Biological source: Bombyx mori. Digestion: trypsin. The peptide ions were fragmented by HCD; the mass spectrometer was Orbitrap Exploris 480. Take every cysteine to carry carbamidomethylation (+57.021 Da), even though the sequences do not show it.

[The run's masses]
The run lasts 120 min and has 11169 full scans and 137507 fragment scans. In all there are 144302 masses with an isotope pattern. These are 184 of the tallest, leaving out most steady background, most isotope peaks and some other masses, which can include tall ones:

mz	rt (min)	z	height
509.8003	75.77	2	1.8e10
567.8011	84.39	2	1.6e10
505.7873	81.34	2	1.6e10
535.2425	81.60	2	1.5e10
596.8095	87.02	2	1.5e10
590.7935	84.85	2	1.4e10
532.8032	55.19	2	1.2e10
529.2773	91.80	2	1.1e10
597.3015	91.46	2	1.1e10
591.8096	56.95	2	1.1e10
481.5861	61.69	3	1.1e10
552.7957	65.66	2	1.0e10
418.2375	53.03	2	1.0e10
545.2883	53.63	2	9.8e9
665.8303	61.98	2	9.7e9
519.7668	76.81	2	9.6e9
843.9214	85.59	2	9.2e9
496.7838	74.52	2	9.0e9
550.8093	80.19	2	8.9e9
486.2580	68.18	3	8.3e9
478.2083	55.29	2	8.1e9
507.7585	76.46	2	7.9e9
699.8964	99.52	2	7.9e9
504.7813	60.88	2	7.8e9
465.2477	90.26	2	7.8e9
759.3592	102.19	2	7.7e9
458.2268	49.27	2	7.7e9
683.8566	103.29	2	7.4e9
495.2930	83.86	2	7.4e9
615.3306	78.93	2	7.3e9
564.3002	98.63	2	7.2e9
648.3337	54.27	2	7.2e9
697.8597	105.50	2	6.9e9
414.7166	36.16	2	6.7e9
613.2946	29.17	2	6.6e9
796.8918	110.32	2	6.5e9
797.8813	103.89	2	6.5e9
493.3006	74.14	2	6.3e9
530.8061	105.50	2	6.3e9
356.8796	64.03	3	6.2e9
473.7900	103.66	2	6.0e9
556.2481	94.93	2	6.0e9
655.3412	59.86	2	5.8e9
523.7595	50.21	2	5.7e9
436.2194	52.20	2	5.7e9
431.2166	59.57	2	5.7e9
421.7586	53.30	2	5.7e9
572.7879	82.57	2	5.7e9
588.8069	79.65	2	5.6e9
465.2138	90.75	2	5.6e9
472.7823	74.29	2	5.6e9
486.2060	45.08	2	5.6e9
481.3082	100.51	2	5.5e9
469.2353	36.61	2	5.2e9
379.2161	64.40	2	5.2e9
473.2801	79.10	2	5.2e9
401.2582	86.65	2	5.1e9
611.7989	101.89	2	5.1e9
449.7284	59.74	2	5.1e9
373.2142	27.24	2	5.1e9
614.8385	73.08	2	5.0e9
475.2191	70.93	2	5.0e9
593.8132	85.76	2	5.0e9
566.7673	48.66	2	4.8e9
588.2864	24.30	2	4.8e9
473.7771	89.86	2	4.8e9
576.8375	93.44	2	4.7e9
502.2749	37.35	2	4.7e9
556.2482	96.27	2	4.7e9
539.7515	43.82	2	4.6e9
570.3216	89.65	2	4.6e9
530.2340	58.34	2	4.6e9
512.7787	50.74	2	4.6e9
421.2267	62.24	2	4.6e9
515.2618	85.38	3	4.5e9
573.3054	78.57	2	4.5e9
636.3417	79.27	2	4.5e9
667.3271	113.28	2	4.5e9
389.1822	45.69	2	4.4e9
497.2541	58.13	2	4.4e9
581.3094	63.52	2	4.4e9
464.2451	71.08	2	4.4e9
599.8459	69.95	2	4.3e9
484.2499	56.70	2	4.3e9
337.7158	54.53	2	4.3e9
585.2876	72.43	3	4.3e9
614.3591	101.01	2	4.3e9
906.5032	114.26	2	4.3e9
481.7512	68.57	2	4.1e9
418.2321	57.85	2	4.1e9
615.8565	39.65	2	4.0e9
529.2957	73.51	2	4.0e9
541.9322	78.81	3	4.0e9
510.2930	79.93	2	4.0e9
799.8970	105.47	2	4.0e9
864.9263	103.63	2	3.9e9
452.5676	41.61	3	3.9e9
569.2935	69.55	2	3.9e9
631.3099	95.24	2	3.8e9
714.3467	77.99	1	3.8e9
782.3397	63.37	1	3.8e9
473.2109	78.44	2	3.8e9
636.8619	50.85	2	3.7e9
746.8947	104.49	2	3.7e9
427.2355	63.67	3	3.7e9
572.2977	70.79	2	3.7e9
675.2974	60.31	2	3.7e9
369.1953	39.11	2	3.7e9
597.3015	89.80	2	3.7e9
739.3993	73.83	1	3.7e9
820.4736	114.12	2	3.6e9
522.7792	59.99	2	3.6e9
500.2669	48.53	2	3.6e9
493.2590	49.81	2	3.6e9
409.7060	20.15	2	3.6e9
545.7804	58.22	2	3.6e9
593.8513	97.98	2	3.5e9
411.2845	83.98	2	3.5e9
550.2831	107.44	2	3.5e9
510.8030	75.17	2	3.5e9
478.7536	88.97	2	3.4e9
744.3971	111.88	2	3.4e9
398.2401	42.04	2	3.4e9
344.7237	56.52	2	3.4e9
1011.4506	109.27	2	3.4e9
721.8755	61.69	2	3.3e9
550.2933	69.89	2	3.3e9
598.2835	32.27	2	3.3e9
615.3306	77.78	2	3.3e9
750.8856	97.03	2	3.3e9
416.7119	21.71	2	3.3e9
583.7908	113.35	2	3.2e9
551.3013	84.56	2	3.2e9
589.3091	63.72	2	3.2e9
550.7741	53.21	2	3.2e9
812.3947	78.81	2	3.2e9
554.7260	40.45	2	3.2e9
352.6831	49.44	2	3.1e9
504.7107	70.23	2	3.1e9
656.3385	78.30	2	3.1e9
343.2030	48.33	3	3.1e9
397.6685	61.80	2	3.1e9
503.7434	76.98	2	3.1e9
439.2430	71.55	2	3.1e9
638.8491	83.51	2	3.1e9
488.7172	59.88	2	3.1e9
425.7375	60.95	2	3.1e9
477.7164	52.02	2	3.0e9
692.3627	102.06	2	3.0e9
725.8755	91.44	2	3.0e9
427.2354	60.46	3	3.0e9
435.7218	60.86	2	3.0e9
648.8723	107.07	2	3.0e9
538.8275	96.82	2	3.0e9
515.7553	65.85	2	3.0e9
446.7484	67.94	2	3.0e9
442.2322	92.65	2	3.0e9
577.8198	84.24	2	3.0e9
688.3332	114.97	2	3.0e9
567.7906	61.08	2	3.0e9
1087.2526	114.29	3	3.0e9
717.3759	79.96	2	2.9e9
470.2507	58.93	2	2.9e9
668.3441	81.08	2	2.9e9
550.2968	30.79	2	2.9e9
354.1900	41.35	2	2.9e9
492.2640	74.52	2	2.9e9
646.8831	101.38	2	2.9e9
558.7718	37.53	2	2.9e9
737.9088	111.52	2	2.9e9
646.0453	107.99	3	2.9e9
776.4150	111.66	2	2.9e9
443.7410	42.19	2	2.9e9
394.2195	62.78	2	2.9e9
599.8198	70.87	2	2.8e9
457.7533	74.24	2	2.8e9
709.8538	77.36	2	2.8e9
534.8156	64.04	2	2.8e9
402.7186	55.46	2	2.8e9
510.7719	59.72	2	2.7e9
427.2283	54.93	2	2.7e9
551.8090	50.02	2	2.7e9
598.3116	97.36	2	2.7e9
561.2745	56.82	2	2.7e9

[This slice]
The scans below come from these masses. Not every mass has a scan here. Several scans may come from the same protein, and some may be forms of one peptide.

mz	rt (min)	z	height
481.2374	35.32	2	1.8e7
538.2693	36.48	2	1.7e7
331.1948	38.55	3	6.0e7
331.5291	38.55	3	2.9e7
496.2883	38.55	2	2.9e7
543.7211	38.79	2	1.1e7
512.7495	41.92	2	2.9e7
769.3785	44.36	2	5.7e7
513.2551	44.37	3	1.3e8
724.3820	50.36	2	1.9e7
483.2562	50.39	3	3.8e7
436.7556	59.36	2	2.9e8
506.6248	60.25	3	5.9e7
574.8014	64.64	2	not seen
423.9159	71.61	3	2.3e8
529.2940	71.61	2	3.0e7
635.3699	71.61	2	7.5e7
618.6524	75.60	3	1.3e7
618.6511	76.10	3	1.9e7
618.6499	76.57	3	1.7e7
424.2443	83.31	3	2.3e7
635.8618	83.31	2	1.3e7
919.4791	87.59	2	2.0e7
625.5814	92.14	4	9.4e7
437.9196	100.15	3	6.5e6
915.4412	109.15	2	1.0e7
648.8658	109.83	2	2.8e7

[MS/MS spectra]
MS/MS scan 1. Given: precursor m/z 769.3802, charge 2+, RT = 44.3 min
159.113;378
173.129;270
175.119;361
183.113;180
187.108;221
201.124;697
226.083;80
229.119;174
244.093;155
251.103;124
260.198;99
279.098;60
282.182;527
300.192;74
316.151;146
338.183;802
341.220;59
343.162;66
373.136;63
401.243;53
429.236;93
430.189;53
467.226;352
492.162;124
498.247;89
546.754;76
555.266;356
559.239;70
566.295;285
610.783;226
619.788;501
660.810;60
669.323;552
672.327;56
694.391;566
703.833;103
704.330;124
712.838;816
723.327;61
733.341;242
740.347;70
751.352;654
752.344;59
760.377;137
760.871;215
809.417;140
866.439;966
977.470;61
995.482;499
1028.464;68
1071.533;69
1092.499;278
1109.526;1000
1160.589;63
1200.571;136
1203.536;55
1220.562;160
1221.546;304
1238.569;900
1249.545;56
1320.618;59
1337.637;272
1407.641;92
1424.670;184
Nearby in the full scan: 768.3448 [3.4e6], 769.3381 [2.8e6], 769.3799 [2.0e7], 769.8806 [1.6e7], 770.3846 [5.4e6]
Match: ISVENEGDKVEYR - 0.99
From: rRNA 2'-O-methyltransferase fibrillarin (101742289, A0A8R2AJ05)
Fragment annotation:
SV-CO internal	159.11
a2	173.13
y1	175.12
b2-H2O	183.11
SV internal	187.11
b2	201.12
EN-H2O internal	226.08
VE internal	229.12
EN internal	244.09
b3-H2O	282.18
b3	300.19
SVE internal	316.15
y2	338.18
VEN internal	343.16
ENE internal	373.14
a4	401.24
b4	429.24
y3	467.23
y8²⁺	498.25
y9-NH3²⁺	546.75
y9²⁺	555.27
y4	566.30
y10-H2O²⁺	610.78
y10²⁺	619.79
y11-NH3²⁺	660.81
y11²⁺	669.32
b6	672.33
y5	694.39
y12-H2O²⁺	703.83
y12-NH3²⁺	704.33
y12²⁺	712.84
precursor-H2O²⁺	760.38
precursor-NH3²⁺	760.87
y6	809.42
y7	866.44
y8-H2O	977.47
y8	995.48
b10	1071.53
y9-NH3	1092.50
y9	1109.53
b11	1200.57
y10-H2O	1220.56
y10-NH3	1221.55
y10	1238.57
y11-NH3	1320.62
y11	1337.64
y12-NH3	1407.64
y12	1424.67

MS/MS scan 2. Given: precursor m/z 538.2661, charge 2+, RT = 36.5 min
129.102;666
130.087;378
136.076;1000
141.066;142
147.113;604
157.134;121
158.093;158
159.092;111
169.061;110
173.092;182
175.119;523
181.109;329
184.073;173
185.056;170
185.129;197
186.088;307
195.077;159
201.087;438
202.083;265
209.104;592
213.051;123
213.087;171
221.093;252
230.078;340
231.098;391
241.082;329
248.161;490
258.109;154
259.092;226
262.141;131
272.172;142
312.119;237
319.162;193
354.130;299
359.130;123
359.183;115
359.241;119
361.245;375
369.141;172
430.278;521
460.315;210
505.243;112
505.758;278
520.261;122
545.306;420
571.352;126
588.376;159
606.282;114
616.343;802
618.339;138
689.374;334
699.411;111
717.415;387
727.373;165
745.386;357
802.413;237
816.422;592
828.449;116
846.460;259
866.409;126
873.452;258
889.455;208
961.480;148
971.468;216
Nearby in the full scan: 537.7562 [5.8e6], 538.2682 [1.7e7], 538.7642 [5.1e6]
Match: NDEEQVLTK - 0.99
From: Congested-like trachea protein (101742633, A0A8R1WID0)
Fragment annotation:
y1-H2O	129.10
y1-NH3	130.09
y1	147.11
a2	202.08
b2-NH3	213.05
b2	230.08
y2	248.16
y3	361.25
y4	460.32
y5-NH3	571.35
y5	588.38
y6-H2O	699.41
y6	717.42
y7-H2O	828.45
y7	846.46
y8	961.48

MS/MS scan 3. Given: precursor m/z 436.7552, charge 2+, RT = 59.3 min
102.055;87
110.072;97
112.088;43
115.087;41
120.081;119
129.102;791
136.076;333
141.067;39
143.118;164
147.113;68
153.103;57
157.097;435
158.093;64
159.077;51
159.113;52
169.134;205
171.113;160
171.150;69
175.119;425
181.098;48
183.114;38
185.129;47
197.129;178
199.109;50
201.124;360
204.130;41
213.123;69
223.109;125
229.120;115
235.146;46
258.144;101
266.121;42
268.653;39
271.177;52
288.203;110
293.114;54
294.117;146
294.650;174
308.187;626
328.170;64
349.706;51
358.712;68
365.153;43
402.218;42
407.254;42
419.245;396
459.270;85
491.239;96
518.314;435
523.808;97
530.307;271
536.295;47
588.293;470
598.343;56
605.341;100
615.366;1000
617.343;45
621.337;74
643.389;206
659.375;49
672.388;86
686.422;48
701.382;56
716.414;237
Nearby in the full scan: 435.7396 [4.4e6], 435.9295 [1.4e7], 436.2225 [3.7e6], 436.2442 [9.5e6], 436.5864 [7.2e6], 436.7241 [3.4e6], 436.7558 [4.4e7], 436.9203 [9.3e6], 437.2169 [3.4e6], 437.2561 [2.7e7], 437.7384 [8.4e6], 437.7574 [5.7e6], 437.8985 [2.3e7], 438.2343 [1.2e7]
Match: GVTPVMIR - 0.99
From: Congested-like trachea protein (101742633, A0A8R1WID0)
Fragment annotation:
immonium R-NH3	112.09
a2	129.10
b2	157.10
y1-NH3	158.09
PV-CO internal	169.13
TP-CO internal	171.11
y1	175.12
TP-H2O internal	181.10
VT-H2O internal	183.11
PV internal	197.13
TP internal	199.11
VT internal	201.12
b3	258.14
y2-NH3	271.18
y2	288.20
y5²⁺	308.19
PVM internal	328.17
y6-H2O²⁺	349.71
y6²⁺	358.71
y3-NH3	402.22
y3	419.25
y4	518.31
y5-NH3	598.34
y5	615.37
y6	716.41

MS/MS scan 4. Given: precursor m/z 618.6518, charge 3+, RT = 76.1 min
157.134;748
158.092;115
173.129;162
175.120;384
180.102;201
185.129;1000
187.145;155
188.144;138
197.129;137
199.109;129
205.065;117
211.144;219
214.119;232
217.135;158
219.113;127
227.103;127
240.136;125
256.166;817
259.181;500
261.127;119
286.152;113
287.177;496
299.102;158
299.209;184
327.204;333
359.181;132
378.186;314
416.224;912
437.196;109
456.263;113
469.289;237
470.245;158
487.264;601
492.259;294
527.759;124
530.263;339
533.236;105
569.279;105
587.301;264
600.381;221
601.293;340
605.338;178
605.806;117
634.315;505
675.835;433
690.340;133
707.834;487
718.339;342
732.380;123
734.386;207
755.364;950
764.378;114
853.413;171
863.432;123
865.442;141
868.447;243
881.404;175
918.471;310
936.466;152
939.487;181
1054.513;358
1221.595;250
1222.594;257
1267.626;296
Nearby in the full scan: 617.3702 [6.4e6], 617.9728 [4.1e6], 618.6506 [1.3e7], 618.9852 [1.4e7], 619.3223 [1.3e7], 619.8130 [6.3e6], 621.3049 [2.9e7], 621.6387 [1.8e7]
Match: LAAAIM[+15.9949]GGVDAIHMAPGSR - 0.99
From: rRNA 2'-O-methyltransferase fibrillarin (101742289, A0A8R2AJ05)
Fragment annotation:
a2	157.13
y1-NH3	158.09
y1	175.12
b2	185.13
M[+15.9949]G internal	205.07
AAA internal	214.12
b3	256.17
IM[+15.9949] internal	261.13
a4	299.21
b4	327.20
y7²⁺	378.19
y4	416.22
HMAP internal	437.20
y9²⁺	470.25
y5	487.26
y10²⁺	527.76
y12²⁺	605.81
y13²⁺	634.32
y14-CH4SO²⁺	675.84
y14²⁺	707.83
y15-CH4SO²⁺	732.38
y7	755.36
y15²⁺	764.38
y8	868.45
y9	939.49
y10	1054.51
y13	1267.63

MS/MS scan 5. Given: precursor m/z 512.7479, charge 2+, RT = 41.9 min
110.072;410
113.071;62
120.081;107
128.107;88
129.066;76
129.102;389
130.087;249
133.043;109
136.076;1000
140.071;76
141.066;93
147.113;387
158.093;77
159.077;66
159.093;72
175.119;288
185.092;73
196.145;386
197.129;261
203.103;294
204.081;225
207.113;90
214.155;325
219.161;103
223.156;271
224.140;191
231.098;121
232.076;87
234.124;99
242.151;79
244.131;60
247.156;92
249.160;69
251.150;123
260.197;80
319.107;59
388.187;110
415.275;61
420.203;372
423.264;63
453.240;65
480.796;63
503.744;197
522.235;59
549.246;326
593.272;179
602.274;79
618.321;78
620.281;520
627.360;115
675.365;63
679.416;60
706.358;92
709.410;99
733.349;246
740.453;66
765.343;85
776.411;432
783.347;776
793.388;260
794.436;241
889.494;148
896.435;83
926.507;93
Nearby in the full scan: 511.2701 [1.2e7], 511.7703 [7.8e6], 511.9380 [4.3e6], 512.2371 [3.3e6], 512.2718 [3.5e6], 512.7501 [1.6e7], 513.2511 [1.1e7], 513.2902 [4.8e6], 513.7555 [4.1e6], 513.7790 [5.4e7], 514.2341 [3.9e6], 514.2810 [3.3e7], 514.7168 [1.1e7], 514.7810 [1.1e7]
Match: QLYAEGGMR - 0.99
From: Congested-like trachea protein (101742633, A0A8R1WID0)
Fragment annotation:
immonium Y	136.08
y1-NH3	158.09
y1	175.12
a2	214.16
b2-H2O	224.14
b2	242.15
b3-NH3	388.19
y4	420.20
precursor-H2O²⁺	503.74
y5	549.25
y6-H2O	602.27
y6	620.28
y7-H2O	765.34
y7	783.35
y8	896.44
Probably co-isolated: CASLAESMR (2+), giving b2 232.08, b3 319.11, y4 522.24, y5 593.27, y6 706.36, y7 793.39

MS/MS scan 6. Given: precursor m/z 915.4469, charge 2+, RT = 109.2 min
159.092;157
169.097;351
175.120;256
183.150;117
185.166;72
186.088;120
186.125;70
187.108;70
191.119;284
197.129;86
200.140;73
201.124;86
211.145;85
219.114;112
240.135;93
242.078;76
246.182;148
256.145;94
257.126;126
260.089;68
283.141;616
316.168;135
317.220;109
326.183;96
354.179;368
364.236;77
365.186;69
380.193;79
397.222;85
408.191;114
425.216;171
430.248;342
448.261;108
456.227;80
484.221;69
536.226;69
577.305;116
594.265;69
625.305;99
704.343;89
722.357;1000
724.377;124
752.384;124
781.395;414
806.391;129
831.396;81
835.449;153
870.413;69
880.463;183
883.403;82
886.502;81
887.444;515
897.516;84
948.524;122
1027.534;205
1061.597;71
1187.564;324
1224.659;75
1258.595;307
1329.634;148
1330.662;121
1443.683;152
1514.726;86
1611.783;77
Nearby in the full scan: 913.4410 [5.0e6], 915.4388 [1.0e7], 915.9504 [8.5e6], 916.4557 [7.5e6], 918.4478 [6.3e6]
Match: AFPANAACFVGFEMAVK - 0.90
From: Congested-like trachea protein (101742633, A0A8R1WID0)
Fragment annotation:
a2	191.12
b2	219.11
y2	246.18
ANA internal	257.13
PAN internal	283.14
b3	316.17
y3	317.22
PANA internal	354.18
PANAA internal	425.22
y4-H2O	430.25
y4	448.26
b5-NH3	484.22
y5	577.31
y6	724.38
y7	781.40
y15²⁺	806.39
y8	880.46
y9	1027.53
y10	1187.56
y11	1258.60
y12	1329.63
y13	1443.68
y14	1514.73
y15	1611.78

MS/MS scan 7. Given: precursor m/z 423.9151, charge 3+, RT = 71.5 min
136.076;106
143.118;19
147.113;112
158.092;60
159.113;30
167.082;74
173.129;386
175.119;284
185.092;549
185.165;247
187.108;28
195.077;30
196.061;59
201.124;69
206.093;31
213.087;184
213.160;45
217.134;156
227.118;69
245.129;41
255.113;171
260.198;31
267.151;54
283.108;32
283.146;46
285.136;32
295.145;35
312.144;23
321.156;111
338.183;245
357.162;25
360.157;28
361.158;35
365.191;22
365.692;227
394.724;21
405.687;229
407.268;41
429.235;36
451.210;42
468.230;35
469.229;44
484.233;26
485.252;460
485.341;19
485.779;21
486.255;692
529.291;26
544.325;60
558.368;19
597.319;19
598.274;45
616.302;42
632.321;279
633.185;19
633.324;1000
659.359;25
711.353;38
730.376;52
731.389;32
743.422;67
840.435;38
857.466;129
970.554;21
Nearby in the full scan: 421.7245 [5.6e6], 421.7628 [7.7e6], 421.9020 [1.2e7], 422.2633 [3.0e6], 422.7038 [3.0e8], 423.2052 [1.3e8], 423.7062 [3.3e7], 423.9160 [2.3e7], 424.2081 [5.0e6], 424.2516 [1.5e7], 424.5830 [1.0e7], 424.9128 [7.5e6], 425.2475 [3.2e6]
Match: IVSLNAQHFLK - 0.90
From: rRNA 2'-O-methyltransferase fibrillarin (101742289, A0A8R2AJ05)
Fragment annotation:
y1	147.11
a2	185.17
b2	213.16
y2	260.20
y3	407.27
y7²⁺	429.24
y8²⁺	485.78
y9²⁺	529.29
y4	544.33
y6	743.42
y7-NH3	840.44
y7	857.47
y8	970.55

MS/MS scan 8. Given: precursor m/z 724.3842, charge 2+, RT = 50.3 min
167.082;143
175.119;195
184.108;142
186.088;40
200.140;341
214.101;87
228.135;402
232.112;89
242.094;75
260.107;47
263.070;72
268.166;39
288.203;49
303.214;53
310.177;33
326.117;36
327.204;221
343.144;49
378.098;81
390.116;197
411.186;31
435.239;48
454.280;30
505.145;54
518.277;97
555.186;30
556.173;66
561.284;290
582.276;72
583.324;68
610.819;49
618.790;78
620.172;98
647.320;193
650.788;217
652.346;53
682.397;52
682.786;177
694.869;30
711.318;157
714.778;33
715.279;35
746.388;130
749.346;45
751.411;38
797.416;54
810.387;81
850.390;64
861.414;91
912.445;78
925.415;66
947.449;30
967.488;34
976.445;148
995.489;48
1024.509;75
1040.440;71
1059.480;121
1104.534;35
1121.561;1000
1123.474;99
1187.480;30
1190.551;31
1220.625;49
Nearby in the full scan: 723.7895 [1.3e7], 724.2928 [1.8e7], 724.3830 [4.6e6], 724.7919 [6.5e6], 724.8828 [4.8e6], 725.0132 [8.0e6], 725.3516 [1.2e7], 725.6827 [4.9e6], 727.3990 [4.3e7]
Match: NLVPGSEVYGEKR - 0.99
From: rRNA 2'-O-methyltransferase fibrillarin (101742289, A0A8R2AJ05)
Fragment annotation:
y1	175.12
a2	200.14
b2	228.14
y2	303.21
b3-NH3	310.18
b3	327.20
y10²⁺	561.28
y11²⁺	610.82
y5	652.35
y6	751.41
y8	967.49
y9	1024.51
y10-NH3	1104.53
y10	1121.56
y11	1220.63

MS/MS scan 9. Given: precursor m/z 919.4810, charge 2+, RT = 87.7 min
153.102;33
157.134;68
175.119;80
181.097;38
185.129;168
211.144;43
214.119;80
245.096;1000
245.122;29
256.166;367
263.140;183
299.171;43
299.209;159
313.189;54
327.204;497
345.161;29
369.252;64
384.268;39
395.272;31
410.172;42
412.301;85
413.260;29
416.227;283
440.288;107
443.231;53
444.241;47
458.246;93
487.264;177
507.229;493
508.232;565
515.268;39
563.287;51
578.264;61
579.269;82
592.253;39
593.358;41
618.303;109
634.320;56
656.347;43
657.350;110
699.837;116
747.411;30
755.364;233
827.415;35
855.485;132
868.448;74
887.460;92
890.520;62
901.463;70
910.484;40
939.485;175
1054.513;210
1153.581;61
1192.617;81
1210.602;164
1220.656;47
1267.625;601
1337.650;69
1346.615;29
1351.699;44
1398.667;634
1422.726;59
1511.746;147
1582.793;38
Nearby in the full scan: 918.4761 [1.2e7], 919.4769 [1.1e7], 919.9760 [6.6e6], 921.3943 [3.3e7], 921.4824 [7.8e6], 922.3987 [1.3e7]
Against scan 4, the neutral mass is about 15.99 Da lighter. Recurring here: that scan's y4, y5, y7, y8, y9, y10, y13 and y13²⁺. Shifted by that mass, divided by the ion's charge: that scan's y14²⁺ to 699.84.
Match: LAAAIMGGVDAIHMAPGSR - 0.90
From: rRNA 2'-O-methyltransferase fibrillarin (101742289, A0A8R2AJ05)
Fragment annotation:
a2	157.13
y1	175.12
b2	185.13
AAA internal	214.12
b3	256.17
a4	299.21
b4	327.20
MGGV internal	345.16
y4	416.23
b5	440.29
y5	487.26
y6	618.30
y13²⁺	634.32
y14²⁺	699.84
y7	755.36
y17²⁺	827.42
y8	868.45
y9	939.49
y10	1054.51
y11	1153.58
y12	1210.60
b13	1220.66
y13	1267.63
b14	1351.70
y14	1398.67
b15	1422.73
y15	1511.75
y16	1582.79

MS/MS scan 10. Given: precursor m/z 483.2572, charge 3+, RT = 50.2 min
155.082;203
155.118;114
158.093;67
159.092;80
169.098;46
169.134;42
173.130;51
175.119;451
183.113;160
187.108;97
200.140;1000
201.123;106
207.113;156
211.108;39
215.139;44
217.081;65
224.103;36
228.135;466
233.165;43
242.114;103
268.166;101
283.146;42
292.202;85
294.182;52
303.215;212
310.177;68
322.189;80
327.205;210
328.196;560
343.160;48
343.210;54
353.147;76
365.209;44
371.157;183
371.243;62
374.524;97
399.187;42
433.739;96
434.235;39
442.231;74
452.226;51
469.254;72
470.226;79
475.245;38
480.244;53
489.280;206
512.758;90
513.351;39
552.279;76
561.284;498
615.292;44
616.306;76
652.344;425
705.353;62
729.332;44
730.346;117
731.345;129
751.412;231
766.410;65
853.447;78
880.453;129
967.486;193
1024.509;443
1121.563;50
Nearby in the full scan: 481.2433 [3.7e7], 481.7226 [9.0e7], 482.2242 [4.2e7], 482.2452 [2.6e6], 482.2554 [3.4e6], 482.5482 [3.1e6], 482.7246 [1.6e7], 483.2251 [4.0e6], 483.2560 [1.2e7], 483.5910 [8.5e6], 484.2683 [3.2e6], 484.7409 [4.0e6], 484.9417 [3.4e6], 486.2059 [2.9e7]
The same neutral mass as scan 8, at another charge and at about the same time. The peaks in common include scan 8's y1, y2, y5, y6, y8, y9, y10 and y10²⁺.
Match: NLVPGSEVYGEKR - 0.99
From: rRNA 2'-O-methyltransferase fibrillarin (101742289, A0A8R2AJ05)
Fragment annotation:
PG internal	155.08
y1-NH3	158.09
y1	175.12
a2	200.14
b2-NH3	211.11
SE internal	217.08
PGS-H2O internal	224.10
b2	228.14
PGS internal	242.11
y2	303.22
b3-NH3	310.18
b3	327.21
PGSE internal	371.16
y10³⁺	374.52
PGSEV internal	470.23
y8-H2O²⁺	475.25
y4	489.28
y9²⁺	512.76
y10-H2O²⁺	552.28
y10²⁺	561.28
y5	652.34
y6	751.41
y7	880.45
y8	967.49
y9	1024.51
y10	1121.56

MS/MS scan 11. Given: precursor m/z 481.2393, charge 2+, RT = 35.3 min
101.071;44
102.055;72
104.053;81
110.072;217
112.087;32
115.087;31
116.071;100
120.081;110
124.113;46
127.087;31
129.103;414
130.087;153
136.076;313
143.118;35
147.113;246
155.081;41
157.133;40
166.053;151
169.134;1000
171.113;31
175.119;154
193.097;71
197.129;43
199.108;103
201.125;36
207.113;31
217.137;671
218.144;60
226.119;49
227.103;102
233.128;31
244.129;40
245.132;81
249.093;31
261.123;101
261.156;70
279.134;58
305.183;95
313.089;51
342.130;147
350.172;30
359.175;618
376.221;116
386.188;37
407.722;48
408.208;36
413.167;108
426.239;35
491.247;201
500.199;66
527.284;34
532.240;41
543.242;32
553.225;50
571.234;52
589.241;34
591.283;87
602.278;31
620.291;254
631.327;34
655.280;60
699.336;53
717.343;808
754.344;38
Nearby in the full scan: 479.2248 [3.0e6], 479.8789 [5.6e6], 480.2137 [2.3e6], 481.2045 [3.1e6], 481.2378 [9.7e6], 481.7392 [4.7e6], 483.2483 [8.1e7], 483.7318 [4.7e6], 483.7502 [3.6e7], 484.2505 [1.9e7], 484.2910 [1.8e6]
Match: LMPEDASAK - 0.95
From: Congested-like trachea protein (101742633, A0A8R1WID0)
Fragment annotation:
immonium E	102.06
immonium M	104.05
y1-H2O	129.10
y1-NH3	130.09
y1	147.11
PE-CO internal	199.11
y2-NH3	201.13
a2	217.14
PE internal	227.10
b2	245.13
y3	305.18
PED internal	342.13
y7-H2O²⁺	350.17
y7²⁺	359.18
y4	376.22
PEDA internal	413.17
y5	491.25
PEDAS internal	500.20
PEDASA internal	571.23
y6-H2O	602.28
y6	620.29
y7-H2O	699.34
y7	717.34

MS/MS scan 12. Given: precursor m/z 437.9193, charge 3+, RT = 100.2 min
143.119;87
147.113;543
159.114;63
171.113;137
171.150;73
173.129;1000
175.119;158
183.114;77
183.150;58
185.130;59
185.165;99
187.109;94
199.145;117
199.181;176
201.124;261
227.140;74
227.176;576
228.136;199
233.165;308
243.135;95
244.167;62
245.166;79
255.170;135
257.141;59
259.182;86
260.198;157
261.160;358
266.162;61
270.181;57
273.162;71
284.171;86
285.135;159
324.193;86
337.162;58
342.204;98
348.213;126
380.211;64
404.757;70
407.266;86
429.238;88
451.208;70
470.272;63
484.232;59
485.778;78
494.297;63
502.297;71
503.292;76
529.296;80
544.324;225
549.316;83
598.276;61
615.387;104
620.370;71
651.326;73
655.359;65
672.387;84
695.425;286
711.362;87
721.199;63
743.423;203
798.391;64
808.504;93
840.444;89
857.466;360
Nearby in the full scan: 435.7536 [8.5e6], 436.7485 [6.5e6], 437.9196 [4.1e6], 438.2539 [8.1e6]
Relative to scan 7, the neutral mass is about 42.01 Da heavier. The peaks in common include that scan's y2, y3, y4, y6, y7, y7²⁺, y8²⁺ and y9²⁺. Moved by the same mass: that scan's b2 to 255.17.
Match: [+42.0106]-IVSLNAQHFLK - 0.80
From: rRNA 2'-O-methyltransferase fibrillarin (101742289, A0A8R2AJ05), if the peptide is right
Fragment annotation:
y1	147.11
a2	227.18
b2	255.17
y2	260.20
b3-H2O	324.19
AQH internal	337.16
b3	342.20
y3	407.27
y7²⁺	429.24
NAQH internal	451.21
AQHF internal	484.23
y8²⁺	485.78
y9²⁺	529.30
y4	544.32
y5-NH3	655.36
y5	672.39
y6	743.42
y7-NH3	840.44
y7	857.47

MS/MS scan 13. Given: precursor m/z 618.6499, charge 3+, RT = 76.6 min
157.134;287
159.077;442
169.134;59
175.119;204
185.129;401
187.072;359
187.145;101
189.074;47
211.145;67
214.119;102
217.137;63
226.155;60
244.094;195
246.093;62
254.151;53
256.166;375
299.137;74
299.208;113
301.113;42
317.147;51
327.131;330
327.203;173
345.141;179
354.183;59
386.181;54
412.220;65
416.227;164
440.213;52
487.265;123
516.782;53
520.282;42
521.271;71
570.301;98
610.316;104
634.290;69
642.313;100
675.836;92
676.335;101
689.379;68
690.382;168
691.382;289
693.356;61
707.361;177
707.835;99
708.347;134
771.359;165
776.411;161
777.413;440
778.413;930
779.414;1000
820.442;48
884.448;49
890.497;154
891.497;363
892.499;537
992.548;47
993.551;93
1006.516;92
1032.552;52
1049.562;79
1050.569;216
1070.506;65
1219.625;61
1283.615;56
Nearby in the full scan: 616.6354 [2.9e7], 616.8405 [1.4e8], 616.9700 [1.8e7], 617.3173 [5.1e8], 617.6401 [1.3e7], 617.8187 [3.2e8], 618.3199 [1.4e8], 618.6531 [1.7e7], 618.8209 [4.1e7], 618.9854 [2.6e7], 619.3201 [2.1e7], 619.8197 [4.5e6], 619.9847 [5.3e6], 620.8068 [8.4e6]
Same precursor as scan 4 and at about the same time. A modification may sit on another residue here, which would move the fragments between the two sites. Shared peaks include scan 4's b2, b3, b4, y1, y4, y5 and y14²⁺.
Match: LAAAIMGGVDAIHM[+15.9949]APGSR - 0.99
From: rRNA 2'-O-methyltransferase fibrillarin (101742289, A0A8R2AJ05)
Fragment annotation:
a2	157.13
y1	175.12
b2	185.13
AAA internal	214.12
MGG internal	246.09
b3	256.17
a4	299.21
b4	327.20
y7-CH4SO²⁺	354.18
y7²⁺	386.18
y4	416.23
y5	487.27
y6-CH4SO	570.30
y13-CH4SO²⁺	610.32
y13²⁺	642.31
y14-CH4SO²⁺	675.84
y14-CH4SO²⁺ M+1	676.34
y7-CH4SO	707.36
y14²⁺	707.84
y7	771.36
y8-CH4SO	820.44
y8	884.45
y10-CH4SO	1006.52
y10	1070.51
y13-CH4SO	1219.63
y13	1283.62
Probably co-isolated: DAGTISGLNVMR (2+), giving b2 187.07, b3 244.09, b4 345.14, y6 689.38, y7 776.41

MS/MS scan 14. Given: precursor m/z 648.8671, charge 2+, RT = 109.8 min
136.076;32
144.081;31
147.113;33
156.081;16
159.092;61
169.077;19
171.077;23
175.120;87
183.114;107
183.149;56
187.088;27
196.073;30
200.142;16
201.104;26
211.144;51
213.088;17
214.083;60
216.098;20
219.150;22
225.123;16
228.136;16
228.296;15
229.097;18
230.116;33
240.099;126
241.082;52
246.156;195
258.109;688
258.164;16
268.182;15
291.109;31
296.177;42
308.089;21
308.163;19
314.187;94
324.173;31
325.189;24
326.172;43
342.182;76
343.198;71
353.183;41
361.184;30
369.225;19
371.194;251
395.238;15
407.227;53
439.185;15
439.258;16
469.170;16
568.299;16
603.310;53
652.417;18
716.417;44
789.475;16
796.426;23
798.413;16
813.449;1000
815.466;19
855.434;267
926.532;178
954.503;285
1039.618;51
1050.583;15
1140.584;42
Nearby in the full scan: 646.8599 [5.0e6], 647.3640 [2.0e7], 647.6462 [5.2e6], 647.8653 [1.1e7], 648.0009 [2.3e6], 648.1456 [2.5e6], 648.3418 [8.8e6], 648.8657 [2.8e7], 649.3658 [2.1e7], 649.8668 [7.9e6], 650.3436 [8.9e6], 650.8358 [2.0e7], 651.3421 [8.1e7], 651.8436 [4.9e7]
Match: [+42.0106]-TNIIPIIEDAR - 0.85
From: rRNA 2'-O-methyltransferase fibrillarin (101742289, A0A8R2AJ05)
Fragment annotation:
y1	175.12
IP-CO internal	183.15
NI-CO internal	200.14
IP internal	211.14
NI internal	228.14
a2	230.12
b2-H2O	240.10
b2-NH3	241.08
y2	246.16
b2	258.11
a3	343.20
b3-H2O	353.18
y3	361.18
b3	371.19
y7²⁺	407.23
PIIED internal	568.30
y5	603.31
y7-NH3	796.43
y7	813.45
y8	926.53
y9	1039.62

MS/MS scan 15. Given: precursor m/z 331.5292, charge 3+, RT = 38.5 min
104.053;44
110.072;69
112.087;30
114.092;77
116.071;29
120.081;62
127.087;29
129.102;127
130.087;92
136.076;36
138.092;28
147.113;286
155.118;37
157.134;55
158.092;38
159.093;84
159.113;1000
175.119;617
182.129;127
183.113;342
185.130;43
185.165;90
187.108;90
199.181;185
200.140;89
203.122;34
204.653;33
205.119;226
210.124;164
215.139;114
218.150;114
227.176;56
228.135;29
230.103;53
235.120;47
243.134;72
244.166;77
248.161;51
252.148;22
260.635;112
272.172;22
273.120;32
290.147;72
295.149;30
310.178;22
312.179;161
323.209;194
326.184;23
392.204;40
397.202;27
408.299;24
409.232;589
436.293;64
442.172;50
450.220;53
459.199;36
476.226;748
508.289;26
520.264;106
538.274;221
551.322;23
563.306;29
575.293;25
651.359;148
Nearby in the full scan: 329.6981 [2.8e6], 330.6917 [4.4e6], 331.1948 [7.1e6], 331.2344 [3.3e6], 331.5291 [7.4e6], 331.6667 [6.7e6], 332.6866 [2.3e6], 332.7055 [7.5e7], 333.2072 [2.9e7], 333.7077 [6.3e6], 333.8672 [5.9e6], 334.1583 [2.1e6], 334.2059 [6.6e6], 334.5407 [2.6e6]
Match: QVIIEPHR via the M+1 peak - 0.99
From: rRNA 2'-O-methyltransferase fibrillarin (101742289, A0A8R2AJ05)
Fragment annotation:
immonium H	110.07
immonium R-NH3	112.09
y1-NH3	158.09
y1	175.12
a2	200.14
y3²⁺	205.12
b2-H2O	210.12
b2	228.14
y4-H2O²⁺	260.64
y2-NH3	295.15
y2	312.18
b3-H2O	323.21
y5²⁺	326.18
y3-NH3	392.20
y3	409.23
b4-H2O	436.29
y4-H2O	520.26
y4	538.27
y5	651.36

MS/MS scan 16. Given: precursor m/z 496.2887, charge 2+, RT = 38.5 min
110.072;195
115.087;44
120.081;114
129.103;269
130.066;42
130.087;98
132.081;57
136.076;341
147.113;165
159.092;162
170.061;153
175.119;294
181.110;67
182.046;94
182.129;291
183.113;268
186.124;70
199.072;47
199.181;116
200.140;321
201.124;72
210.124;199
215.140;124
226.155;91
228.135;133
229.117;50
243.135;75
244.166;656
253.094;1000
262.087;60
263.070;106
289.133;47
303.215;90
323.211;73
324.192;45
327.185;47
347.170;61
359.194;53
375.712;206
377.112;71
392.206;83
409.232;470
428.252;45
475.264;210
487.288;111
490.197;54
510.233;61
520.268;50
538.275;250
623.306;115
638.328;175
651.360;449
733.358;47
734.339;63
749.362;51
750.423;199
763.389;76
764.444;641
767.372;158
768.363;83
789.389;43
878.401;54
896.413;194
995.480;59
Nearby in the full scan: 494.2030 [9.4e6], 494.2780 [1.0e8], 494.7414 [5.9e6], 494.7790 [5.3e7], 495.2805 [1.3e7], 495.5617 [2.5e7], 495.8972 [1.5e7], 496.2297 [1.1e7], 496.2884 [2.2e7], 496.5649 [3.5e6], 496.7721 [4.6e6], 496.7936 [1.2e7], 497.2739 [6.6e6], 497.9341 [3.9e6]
Match: QVIIEPHR - 0.99
From: rRNA 2'-O-methyltransferase fibrillarin (101742289, A0A8R2AJ05)
Fragment annotation:
immonium H	110.07
y1	175.12
a2	200.14
b2-H2O	210.12
b2	228.14
b3-H2O	323.21
b3-NH3	324.19
y3-NH3	392.21
y3	409.23
precursor-H2O²⁺	487.29
y4-H2O	520.27
y4	538.28
y5	651.36
y6	764.44
Probably co-isolated: LDM[+15.9949]NVEEYGDRK (3+), giving y1 147.11, b2 229.12, y2 303.22, y4 475.26, b4 490.20, y5 638.33, y6 767.37, y7 896.41, y8 995.48

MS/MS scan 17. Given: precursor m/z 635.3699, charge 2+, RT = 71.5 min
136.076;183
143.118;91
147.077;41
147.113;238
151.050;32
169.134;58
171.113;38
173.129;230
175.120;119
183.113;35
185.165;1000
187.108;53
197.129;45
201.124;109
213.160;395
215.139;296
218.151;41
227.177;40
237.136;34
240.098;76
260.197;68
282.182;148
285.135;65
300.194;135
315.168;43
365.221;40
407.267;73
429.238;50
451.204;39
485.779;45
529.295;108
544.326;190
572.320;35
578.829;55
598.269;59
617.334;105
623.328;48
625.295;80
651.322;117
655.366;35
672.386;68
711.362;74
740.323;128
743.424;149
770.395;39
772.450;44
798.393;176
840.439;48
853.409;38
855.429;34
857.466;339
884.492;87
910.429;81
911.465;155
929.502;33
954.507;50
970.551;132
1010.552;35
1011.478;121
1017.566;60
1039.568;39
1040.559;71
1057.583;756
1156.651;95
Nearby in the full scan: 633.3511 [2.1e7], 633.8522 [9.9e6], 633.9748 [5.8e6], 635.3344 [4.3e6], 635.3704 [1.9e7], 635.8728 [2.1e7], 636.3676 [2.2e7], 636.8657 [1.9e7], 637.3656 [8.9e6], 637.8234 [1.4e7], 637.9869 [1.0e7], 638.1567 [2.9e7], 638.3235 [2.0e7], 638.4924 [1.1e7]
The same neutral mass as scan 7, at another charge and at about the same time. Recurring here: that scan's y3, y4, y6, y7, y7²⁺, y8, y8²⁺ and y9²⁺.
Match: IVSLNAQHFLK - 0.99
From: rRNA 2'-O-methyltransferase fibrillarin (101742289, A0A8R2AJ05)
Fragment annotation:
y1	147.11
SL-CO internal	173.13
SL-H2O internal	183.11
a2	185.17
VS internal	187.11
SL internal	201.12
b2	213.16
y2	260.20
b3-H2O	282.18
HF internal	285.14
b3	300.19
SLN internal	315.17
y3	407.27
y7²⁺	429.24
NAQH internal	451.20
y8²⁺	485.78
y9²⁺	529.30
y4	544.33
y10²⁺	578.83
y5	672.39
y6	743.42
y7-NH3	840.44
y7	857.47
y8	970.55
b9	1010.55
y9-H2O	1039.57
y9-NH3	1040.56
y9	1057.58
y10	1156.65

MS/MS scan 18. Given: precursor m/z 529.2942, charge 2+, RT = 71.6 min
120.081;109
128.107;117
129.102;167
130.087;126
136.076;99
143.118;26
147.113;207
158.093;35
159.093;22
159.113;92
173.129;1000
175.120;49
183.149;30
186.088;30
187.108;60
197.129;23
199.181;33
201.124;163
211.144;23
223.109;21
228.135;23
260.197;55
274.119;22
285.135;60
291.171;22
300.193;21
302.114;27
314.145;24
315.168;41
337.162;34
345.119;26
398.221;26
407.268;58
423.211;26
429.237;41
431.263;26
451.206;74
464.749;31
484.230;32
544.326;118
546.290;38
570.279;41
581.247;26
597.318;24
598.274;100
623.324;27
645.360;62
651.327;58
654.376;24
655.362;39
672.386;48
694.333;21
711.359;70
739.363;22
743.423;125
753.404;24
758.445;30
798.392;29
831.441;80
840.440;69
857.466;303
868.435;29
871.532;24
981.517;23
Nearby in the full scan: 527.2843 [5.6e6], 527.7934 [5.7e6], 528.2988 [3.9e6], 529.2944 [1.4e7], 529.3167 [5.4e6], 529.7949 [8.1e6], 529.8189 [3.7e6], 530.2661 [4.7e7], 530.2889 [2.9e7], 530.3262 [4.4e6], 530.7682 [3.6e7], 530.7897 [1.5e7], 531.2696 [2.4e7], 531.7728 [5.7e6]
Relative to scan 7, this peptide measures about 212.15 Da lighter. The two peak together, so the shorter may have broken off the longer in the ion source. The peaks in common include that scan's y1, y2, y3, y4, y6, y7 and y7²⁺.
Match: SLNAQHFLK - 0.99
From: rRNA 2'-O-methyltransferase fibrillarin (101742289, A0A8R2AJ05)
Fragment annotation:
immonium F	120.08
y1-H2O	129.10
y1-NH3	130.09
y1	147.11
NA-CO internal	158.09
a2	173.13
NA internal	186.09
b2	201.12
LN internal	228.14
y2	260.20
HF internal	285.14
NAQ internal	314.15
b3	315.17
AQH internal	337.16
HFL internal	398.22
y3	407.27
y7²⁺	429.24
NAQH internal	451.21
AQHF internal	484.23
y4	544.33
a6	623.32
b6	651.33
y5-NH3	655.36
y5	672.39
y6	743.42
b7	798.39
y7-NH3	840.44
y7	857.47

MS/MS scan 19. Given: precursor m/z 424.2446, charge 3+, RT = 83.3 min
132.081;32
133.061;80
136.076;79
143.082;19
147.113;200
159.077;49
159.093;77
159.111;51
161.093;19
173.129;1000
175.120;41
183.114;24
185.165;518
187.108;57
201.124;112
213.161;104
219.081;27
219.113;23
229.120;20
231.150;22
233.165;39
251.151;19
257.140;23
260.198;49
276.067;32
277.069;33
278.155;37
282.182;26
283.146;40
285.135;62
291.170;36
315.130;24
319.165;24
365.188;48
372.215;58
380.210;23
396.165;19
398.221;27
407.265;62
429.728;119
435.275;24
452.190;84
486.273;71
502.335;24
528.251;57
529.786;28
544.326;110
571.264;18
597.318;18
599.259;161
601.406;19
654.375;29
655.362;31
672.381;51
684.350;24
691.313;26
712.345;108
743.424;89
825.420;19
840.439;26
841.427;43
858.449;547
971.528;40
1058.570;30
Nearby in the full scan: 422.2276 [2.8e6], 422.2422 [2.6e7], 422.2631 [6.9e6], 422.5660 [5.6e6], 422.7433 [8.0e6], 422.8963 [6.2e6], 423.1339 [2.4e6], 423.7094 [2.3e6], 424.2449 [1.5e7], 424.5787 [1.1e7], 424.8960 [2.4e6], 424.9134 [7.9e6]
Relative to scan 17, the neutral mass is about 0.99 Da heavier. Shared peaks include that scan's b2, y1, y2, y3, y4, y5 and y6. Moved by the same mass, divided by the ion's charge: scan 17's y7 to 858.45, y7²⁺ to 429.73, y8 to 971.53, y8²⁺ to 486.27, y9 to 1058.57.
Match: IVSLN[+0.9840]AQHFLK - 0.99
From: rRNA 2'-O-methyltransferase fibrillarin (101742289, A0A8R2AJ05)
Fragment annotation:
y1	147.11
VS-CO internal	159.11
SL-CO internal	173.13
SL-H2O internal	183.11
a2	185.17
VS internal	187.11
SL internal	201.12
b2	213.16
LN[+0.9840] internal	229.12
HF-CO internal	257.14
y2	260.20
b3-H2O	282.18
HF internal	285.14
N[+0.9840]AQ internal	315.13
y6²⁺	372.22
HFL internal	398.22
y3	407.27
y7²⁺	429.73
N[+0.9840]AQH internal	452.19
y8²⁺	486.27
y9²⁺	529.79
y4	544.33
y5-NH3	655.36
y5	672.38
y6	743.42
y7-NH3	841.43
y7	858.45
y8	971.53
y9	1058.57

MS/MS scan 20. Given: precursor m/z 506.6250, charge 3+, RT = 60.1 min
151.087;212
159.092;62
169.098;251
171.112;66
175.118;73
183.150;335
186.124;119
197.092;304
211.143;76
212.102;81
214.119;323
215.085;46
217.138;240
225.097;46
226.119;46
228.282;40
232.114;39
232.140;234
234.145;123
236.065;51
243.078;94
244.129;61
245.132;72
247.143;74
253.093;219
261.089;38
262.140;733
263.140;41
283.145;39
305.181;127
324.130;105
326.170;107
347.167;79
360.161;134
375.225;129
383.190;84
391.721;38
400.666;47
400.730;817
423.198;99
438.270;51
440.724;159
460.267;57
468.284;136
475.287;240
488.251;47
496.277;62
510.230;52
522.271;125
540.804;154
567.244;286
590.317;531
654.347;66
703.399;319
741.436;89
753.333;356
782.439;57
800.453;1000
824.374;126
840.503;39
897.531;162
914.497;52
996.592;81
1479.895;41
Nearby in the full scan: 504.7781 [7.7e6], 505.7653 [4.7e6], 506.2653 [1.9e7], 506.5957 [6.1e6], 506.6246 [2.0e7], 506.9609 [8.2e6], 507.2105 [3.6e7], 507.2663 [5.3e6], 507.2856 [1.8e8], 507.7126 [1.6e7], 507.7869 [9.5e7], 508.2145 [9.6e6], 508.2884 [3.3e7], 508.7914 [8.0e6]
Match: DHAVVVGVFRPPPK - 0.90
From: rRNA 2'-O-methyltransferase fibrillarin (101742289, A0A8R2AJ05)
Fragment annotation:
y3²⁺	171.11
b4²⁺	212.10
a2	225.10
b2	253.09
b3	324.13
b4	423.20
y4	438.27
y13³⁺	468.28
b5	522.27
b10²⁺	540.80
y6	741.44
y7	840.50
y8	897.53
y9	996.59

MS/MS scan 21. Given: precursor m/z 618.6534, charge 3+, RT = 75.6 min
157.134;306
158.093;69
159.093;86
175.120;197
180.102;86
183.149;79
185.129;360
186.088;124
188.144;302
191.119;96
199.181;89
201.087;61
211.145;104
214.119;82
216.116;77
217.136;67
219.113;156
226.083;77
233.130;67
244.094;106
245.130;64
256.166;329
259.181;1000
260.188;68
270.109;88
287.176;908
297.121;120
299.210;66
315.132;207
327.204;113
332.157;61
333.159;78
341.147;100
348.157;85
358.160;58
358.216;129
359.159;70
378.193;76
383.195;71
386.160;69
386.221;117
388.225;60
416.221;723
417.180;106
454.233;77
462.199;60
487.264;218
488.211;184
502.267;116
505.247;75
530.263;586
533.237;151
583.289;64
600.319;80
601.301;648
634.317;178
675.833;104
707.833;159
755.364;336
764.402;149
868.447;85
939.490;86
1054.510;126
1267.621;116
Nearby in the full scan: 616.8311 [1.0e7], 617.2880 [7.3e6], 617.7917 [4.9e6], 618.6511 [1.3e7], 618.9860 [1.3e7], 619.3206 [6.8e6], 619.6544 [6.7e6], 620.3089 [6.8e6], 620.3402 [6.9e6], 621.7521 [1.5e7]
The same precursor as scan 4. Recurring here: that scan's y5, y7, y8, y9, y10, y13, y13²⁺ and y14²⁺.
Match: LAAAIM[+15.9949]GGVDAIHMAPGSR - 0.99
From: rRNA 2'-O-methyltransferase fibrillarin (101742289, A0A8R2AJ05)
Fragment annotation:
a2	157.13
y1-NH3	158.09
y1	175.12
b2	185.13
AAA internal	214.12
b3	256.17
a4	299.21
b4	327.20
y4	416.22
y5	487.26
y13²⁺	634.32
y14-CH4SO²⁺	675.83
y14²⁺	707.83
y7	755.36
y8	868.45
y9	939.49
y10	1054.51
y13	1267.62

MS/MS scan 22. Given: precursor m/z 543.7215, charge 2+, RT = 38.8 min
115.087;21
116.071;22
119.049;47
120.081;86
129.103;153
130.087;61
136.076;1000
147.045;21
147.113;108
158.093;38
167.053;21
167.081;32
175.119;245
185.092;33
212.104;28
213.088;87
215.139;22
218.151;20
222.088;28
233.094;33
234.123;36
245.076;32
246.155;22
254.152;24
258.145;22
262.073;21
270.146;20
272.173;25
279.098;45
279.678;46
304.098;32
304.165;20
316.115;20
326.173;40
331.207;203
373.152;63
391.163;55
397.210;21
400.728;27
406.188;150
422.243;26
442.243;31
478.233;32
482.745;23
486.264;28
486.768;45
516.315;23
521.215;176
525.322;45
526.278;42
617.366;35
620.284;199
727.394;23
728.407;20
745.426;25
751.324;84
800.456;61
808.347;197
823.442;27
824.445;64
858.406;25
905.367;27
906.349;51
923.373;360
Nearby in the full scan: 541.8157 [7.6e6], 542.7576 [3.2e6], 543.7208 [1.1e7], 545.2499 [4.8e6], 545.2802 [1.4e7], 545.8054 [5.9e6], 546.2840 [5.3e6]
Match: YN[+0.9840]GMVDCAR - 0.99
From: Congested-like trachea protein (101742633, A0A8R1WID0)
Fragment annotation:
immonium Y	136.08
y1-NH3	158.09
y1	175.12
y2	246.16
b2-NH3	262.07
b2	279.10
N[+0.9840]GM internal	304.10
y3	406.19
y4	521.22
y5	620.28
y6	751.32
y7	808.35
y8-H2O	905.37
y8-NH3	906.35
y8	923.37

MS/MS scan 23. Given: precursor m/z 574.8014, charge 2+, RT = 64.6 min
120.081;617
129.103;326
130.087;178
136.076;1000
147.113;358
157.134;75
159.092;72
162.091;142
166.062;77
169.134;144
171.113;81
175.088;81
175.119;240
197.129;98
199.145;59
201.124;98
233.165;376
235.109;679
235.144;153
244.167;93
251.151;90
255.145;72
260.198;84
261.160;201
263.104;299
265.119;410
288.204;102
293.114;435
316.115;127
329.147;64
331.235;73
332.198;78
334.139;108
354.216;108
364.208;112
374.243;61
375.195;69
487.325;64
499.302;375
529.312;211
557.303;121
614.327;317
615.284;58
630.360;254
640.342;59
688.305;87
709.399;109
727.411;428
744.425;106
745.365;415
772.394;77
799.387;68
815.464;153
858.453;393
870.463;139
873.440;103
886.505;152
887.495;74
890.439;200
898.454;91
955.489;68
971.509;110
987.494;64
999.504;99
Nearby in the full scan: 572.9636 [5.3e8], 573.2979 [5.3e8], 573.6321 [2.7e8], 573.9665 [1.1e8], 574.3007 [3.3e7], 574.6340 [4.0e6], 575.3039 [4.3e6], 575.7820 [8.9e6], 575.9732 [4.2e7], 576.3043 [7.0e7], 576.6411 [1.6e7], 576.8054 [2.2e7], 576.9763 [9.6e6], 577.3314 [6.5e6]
Match: DFAAEQIQVK - 0.99
From: SHSP domain-containing protein (A0A8R2M8U1)
Fragment annotation:
immonium F	120.08
y1-H2O	129.10
y1-NH3	130.09
y1	147.11
a2	235.11
b2	263.10
AEQ internal	329.15
b3	334.14
y6-NH3²⁺	364.21
y3	374.24
y4	487.33
y6	744.43
y7	815.46
y8	886.51
Probably co-isolated: YEIMDGAPVR (2+), giving y1 175.12, b2 293.11, y5 499.30, y6 614.33, y7 745.37, y8 858.45, y9 987.49

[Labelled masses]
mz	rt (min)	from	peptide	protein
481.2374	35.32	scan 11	LMPEDASAK	Congested-like trachea protein (A0A8R1WID0)
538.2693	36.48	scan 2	NDEEQVLTK	Congested-like trachea protein (A0A8R1WID0)
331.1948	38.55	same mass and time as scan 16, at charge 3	QVIIEPHR	rRNA 2'-O-methyltransferase fibrillarin (A0A8R2AJ05)
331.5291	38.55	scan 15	QVIIEPHR via the M+1 peak	rRNA 2'-O-methyltransferase fibrillarin (A0A8R2AJ05)
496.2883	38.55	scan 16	QVIIEPHR	rRNA 2'-O-methyltransferase fibrillarin (A0A8R2AJ05)
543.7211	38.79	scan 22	YN[+0.9840]GMVDCAR	Congested-like trachea protein (A0A8R1WID0)
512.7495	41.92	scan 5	QLYAEGGMR	Congested-like trachea protein (A0A8R1WID0)
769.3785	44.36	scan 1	ISVENEGDKVEYR	rRNA 2'-O-methyltransferase fibrillarin (A0A8R2AJ05)
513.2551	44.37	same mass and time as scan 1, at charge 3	ISVENEGDKVEYR	rRNA 2'-O-methyltransferase fibrillarin (A0A8R2AJ05)
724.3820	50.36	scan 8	NLVPGSEVYGEKR	rRNA 2'-O-methyltransferase fibrillarin (A0A8R2AJ05)
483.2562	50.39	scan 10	NLVPGSEVYGEKR	rRNA 2'-O-methyltransferase fibrillarin (A0A8R2AJ05)
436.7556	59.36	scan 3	GVTPVMIR	Congested-like trachea protein (A0A8R1WID0)
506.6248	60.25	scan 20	DHAVVVGVFRPPPK	rRNA 2'-O-methyltransferase fibrillarin (A0A8R2AJ05)
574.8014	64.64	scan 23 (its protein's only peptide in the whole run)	DFAAEQIQVK	SHSP domain-containing protein (A0A8R2M8U1) (rests on one peptide)
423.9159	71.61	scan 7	IVSLNAQHFLK	rRNA 2'-O-methyltransferase fibrillarin (A0A8R2AJ05)
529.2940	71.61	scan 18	SLNAQHFLK	rRNA 2'-O-methyltransferase fibrillarin (A0A8R2AJ05)
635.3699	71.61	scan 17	IVSLNAQHFLK	rRNA 2'-O-methyltransferase fibrillarin (A0A8R2AJ05)
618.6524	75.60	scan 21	LAAAIM[+15.9949]GGVDAIHMAPGSR	rRNA 2'-O-methyltransferase fibrillarin (A0A8R2AJ05)
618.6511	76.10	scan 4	LAAAIM[+15.9949]GGVDAIHMAPGSR	rRNA 2'-O-methyltransferase fibrillarin (A0A8R2AJ05)
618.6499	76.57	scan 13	LAAAIMGGVDAIHM[+15.9949]APGSR	rRNA 2'-O-methyltransferase fibrillarin (A0A8R2AJ05)
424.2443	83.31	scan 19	IVSLN[+0.9840]AQHFLK	rRNA 2'-O-methyltransferase fibrillarin (A0A8R2AJ05)
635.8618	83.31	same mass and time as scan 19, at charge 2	IVSLN[+0.9840]AQHFLK	rRNA 2'-O-methyltransferase fibrillarin (A0A8R2AJ05)
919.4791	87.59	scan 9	LAAAIMGGVDAIHMAPGSR	rRNA 2'-O-methyltransferase fibrillarin (A0A8R2AJ05)
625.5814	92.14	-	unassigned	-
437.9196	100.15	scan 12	[+42.0106]-IVSLNAQHFLK (uncertain)	rRNA 2'-O-methyltransferase fibrillarin (A0A8R2AJ05), if the peptide is right
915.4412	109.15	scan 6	AFPANAACFVGFEMAVK	Congested-like trachea protein (A0A8R1WID0)
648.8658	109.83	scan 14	[+42.0106]-TNIIPIIEDAR	rRNA 2'-O-methyltransferase fibrillarin (A0A8R2AJ05)

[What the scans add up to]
- Scans 1, 4, 7, 8, 9, 10, 13, 14, 15, 16, 17, 18, 19, 20 and 21: 8 peptides of rRNA 2'-O-methyltransferase fibrillarin (101742289, A0A8R2AJ05). These scans cover residues 81-88, 106-131, 140-158, 204-214, 241-251 and 301-314 of its 315 residues. Scan 12 may belong here too.
- Scans 2, 3, 5, 6, 11 and 22: 6 peptides of Congested-like trachea protein (101742633, A0A8R1WID0). These scans cover residues 99-107, 147-164, 195-203 and 265-289 of its 298 residues.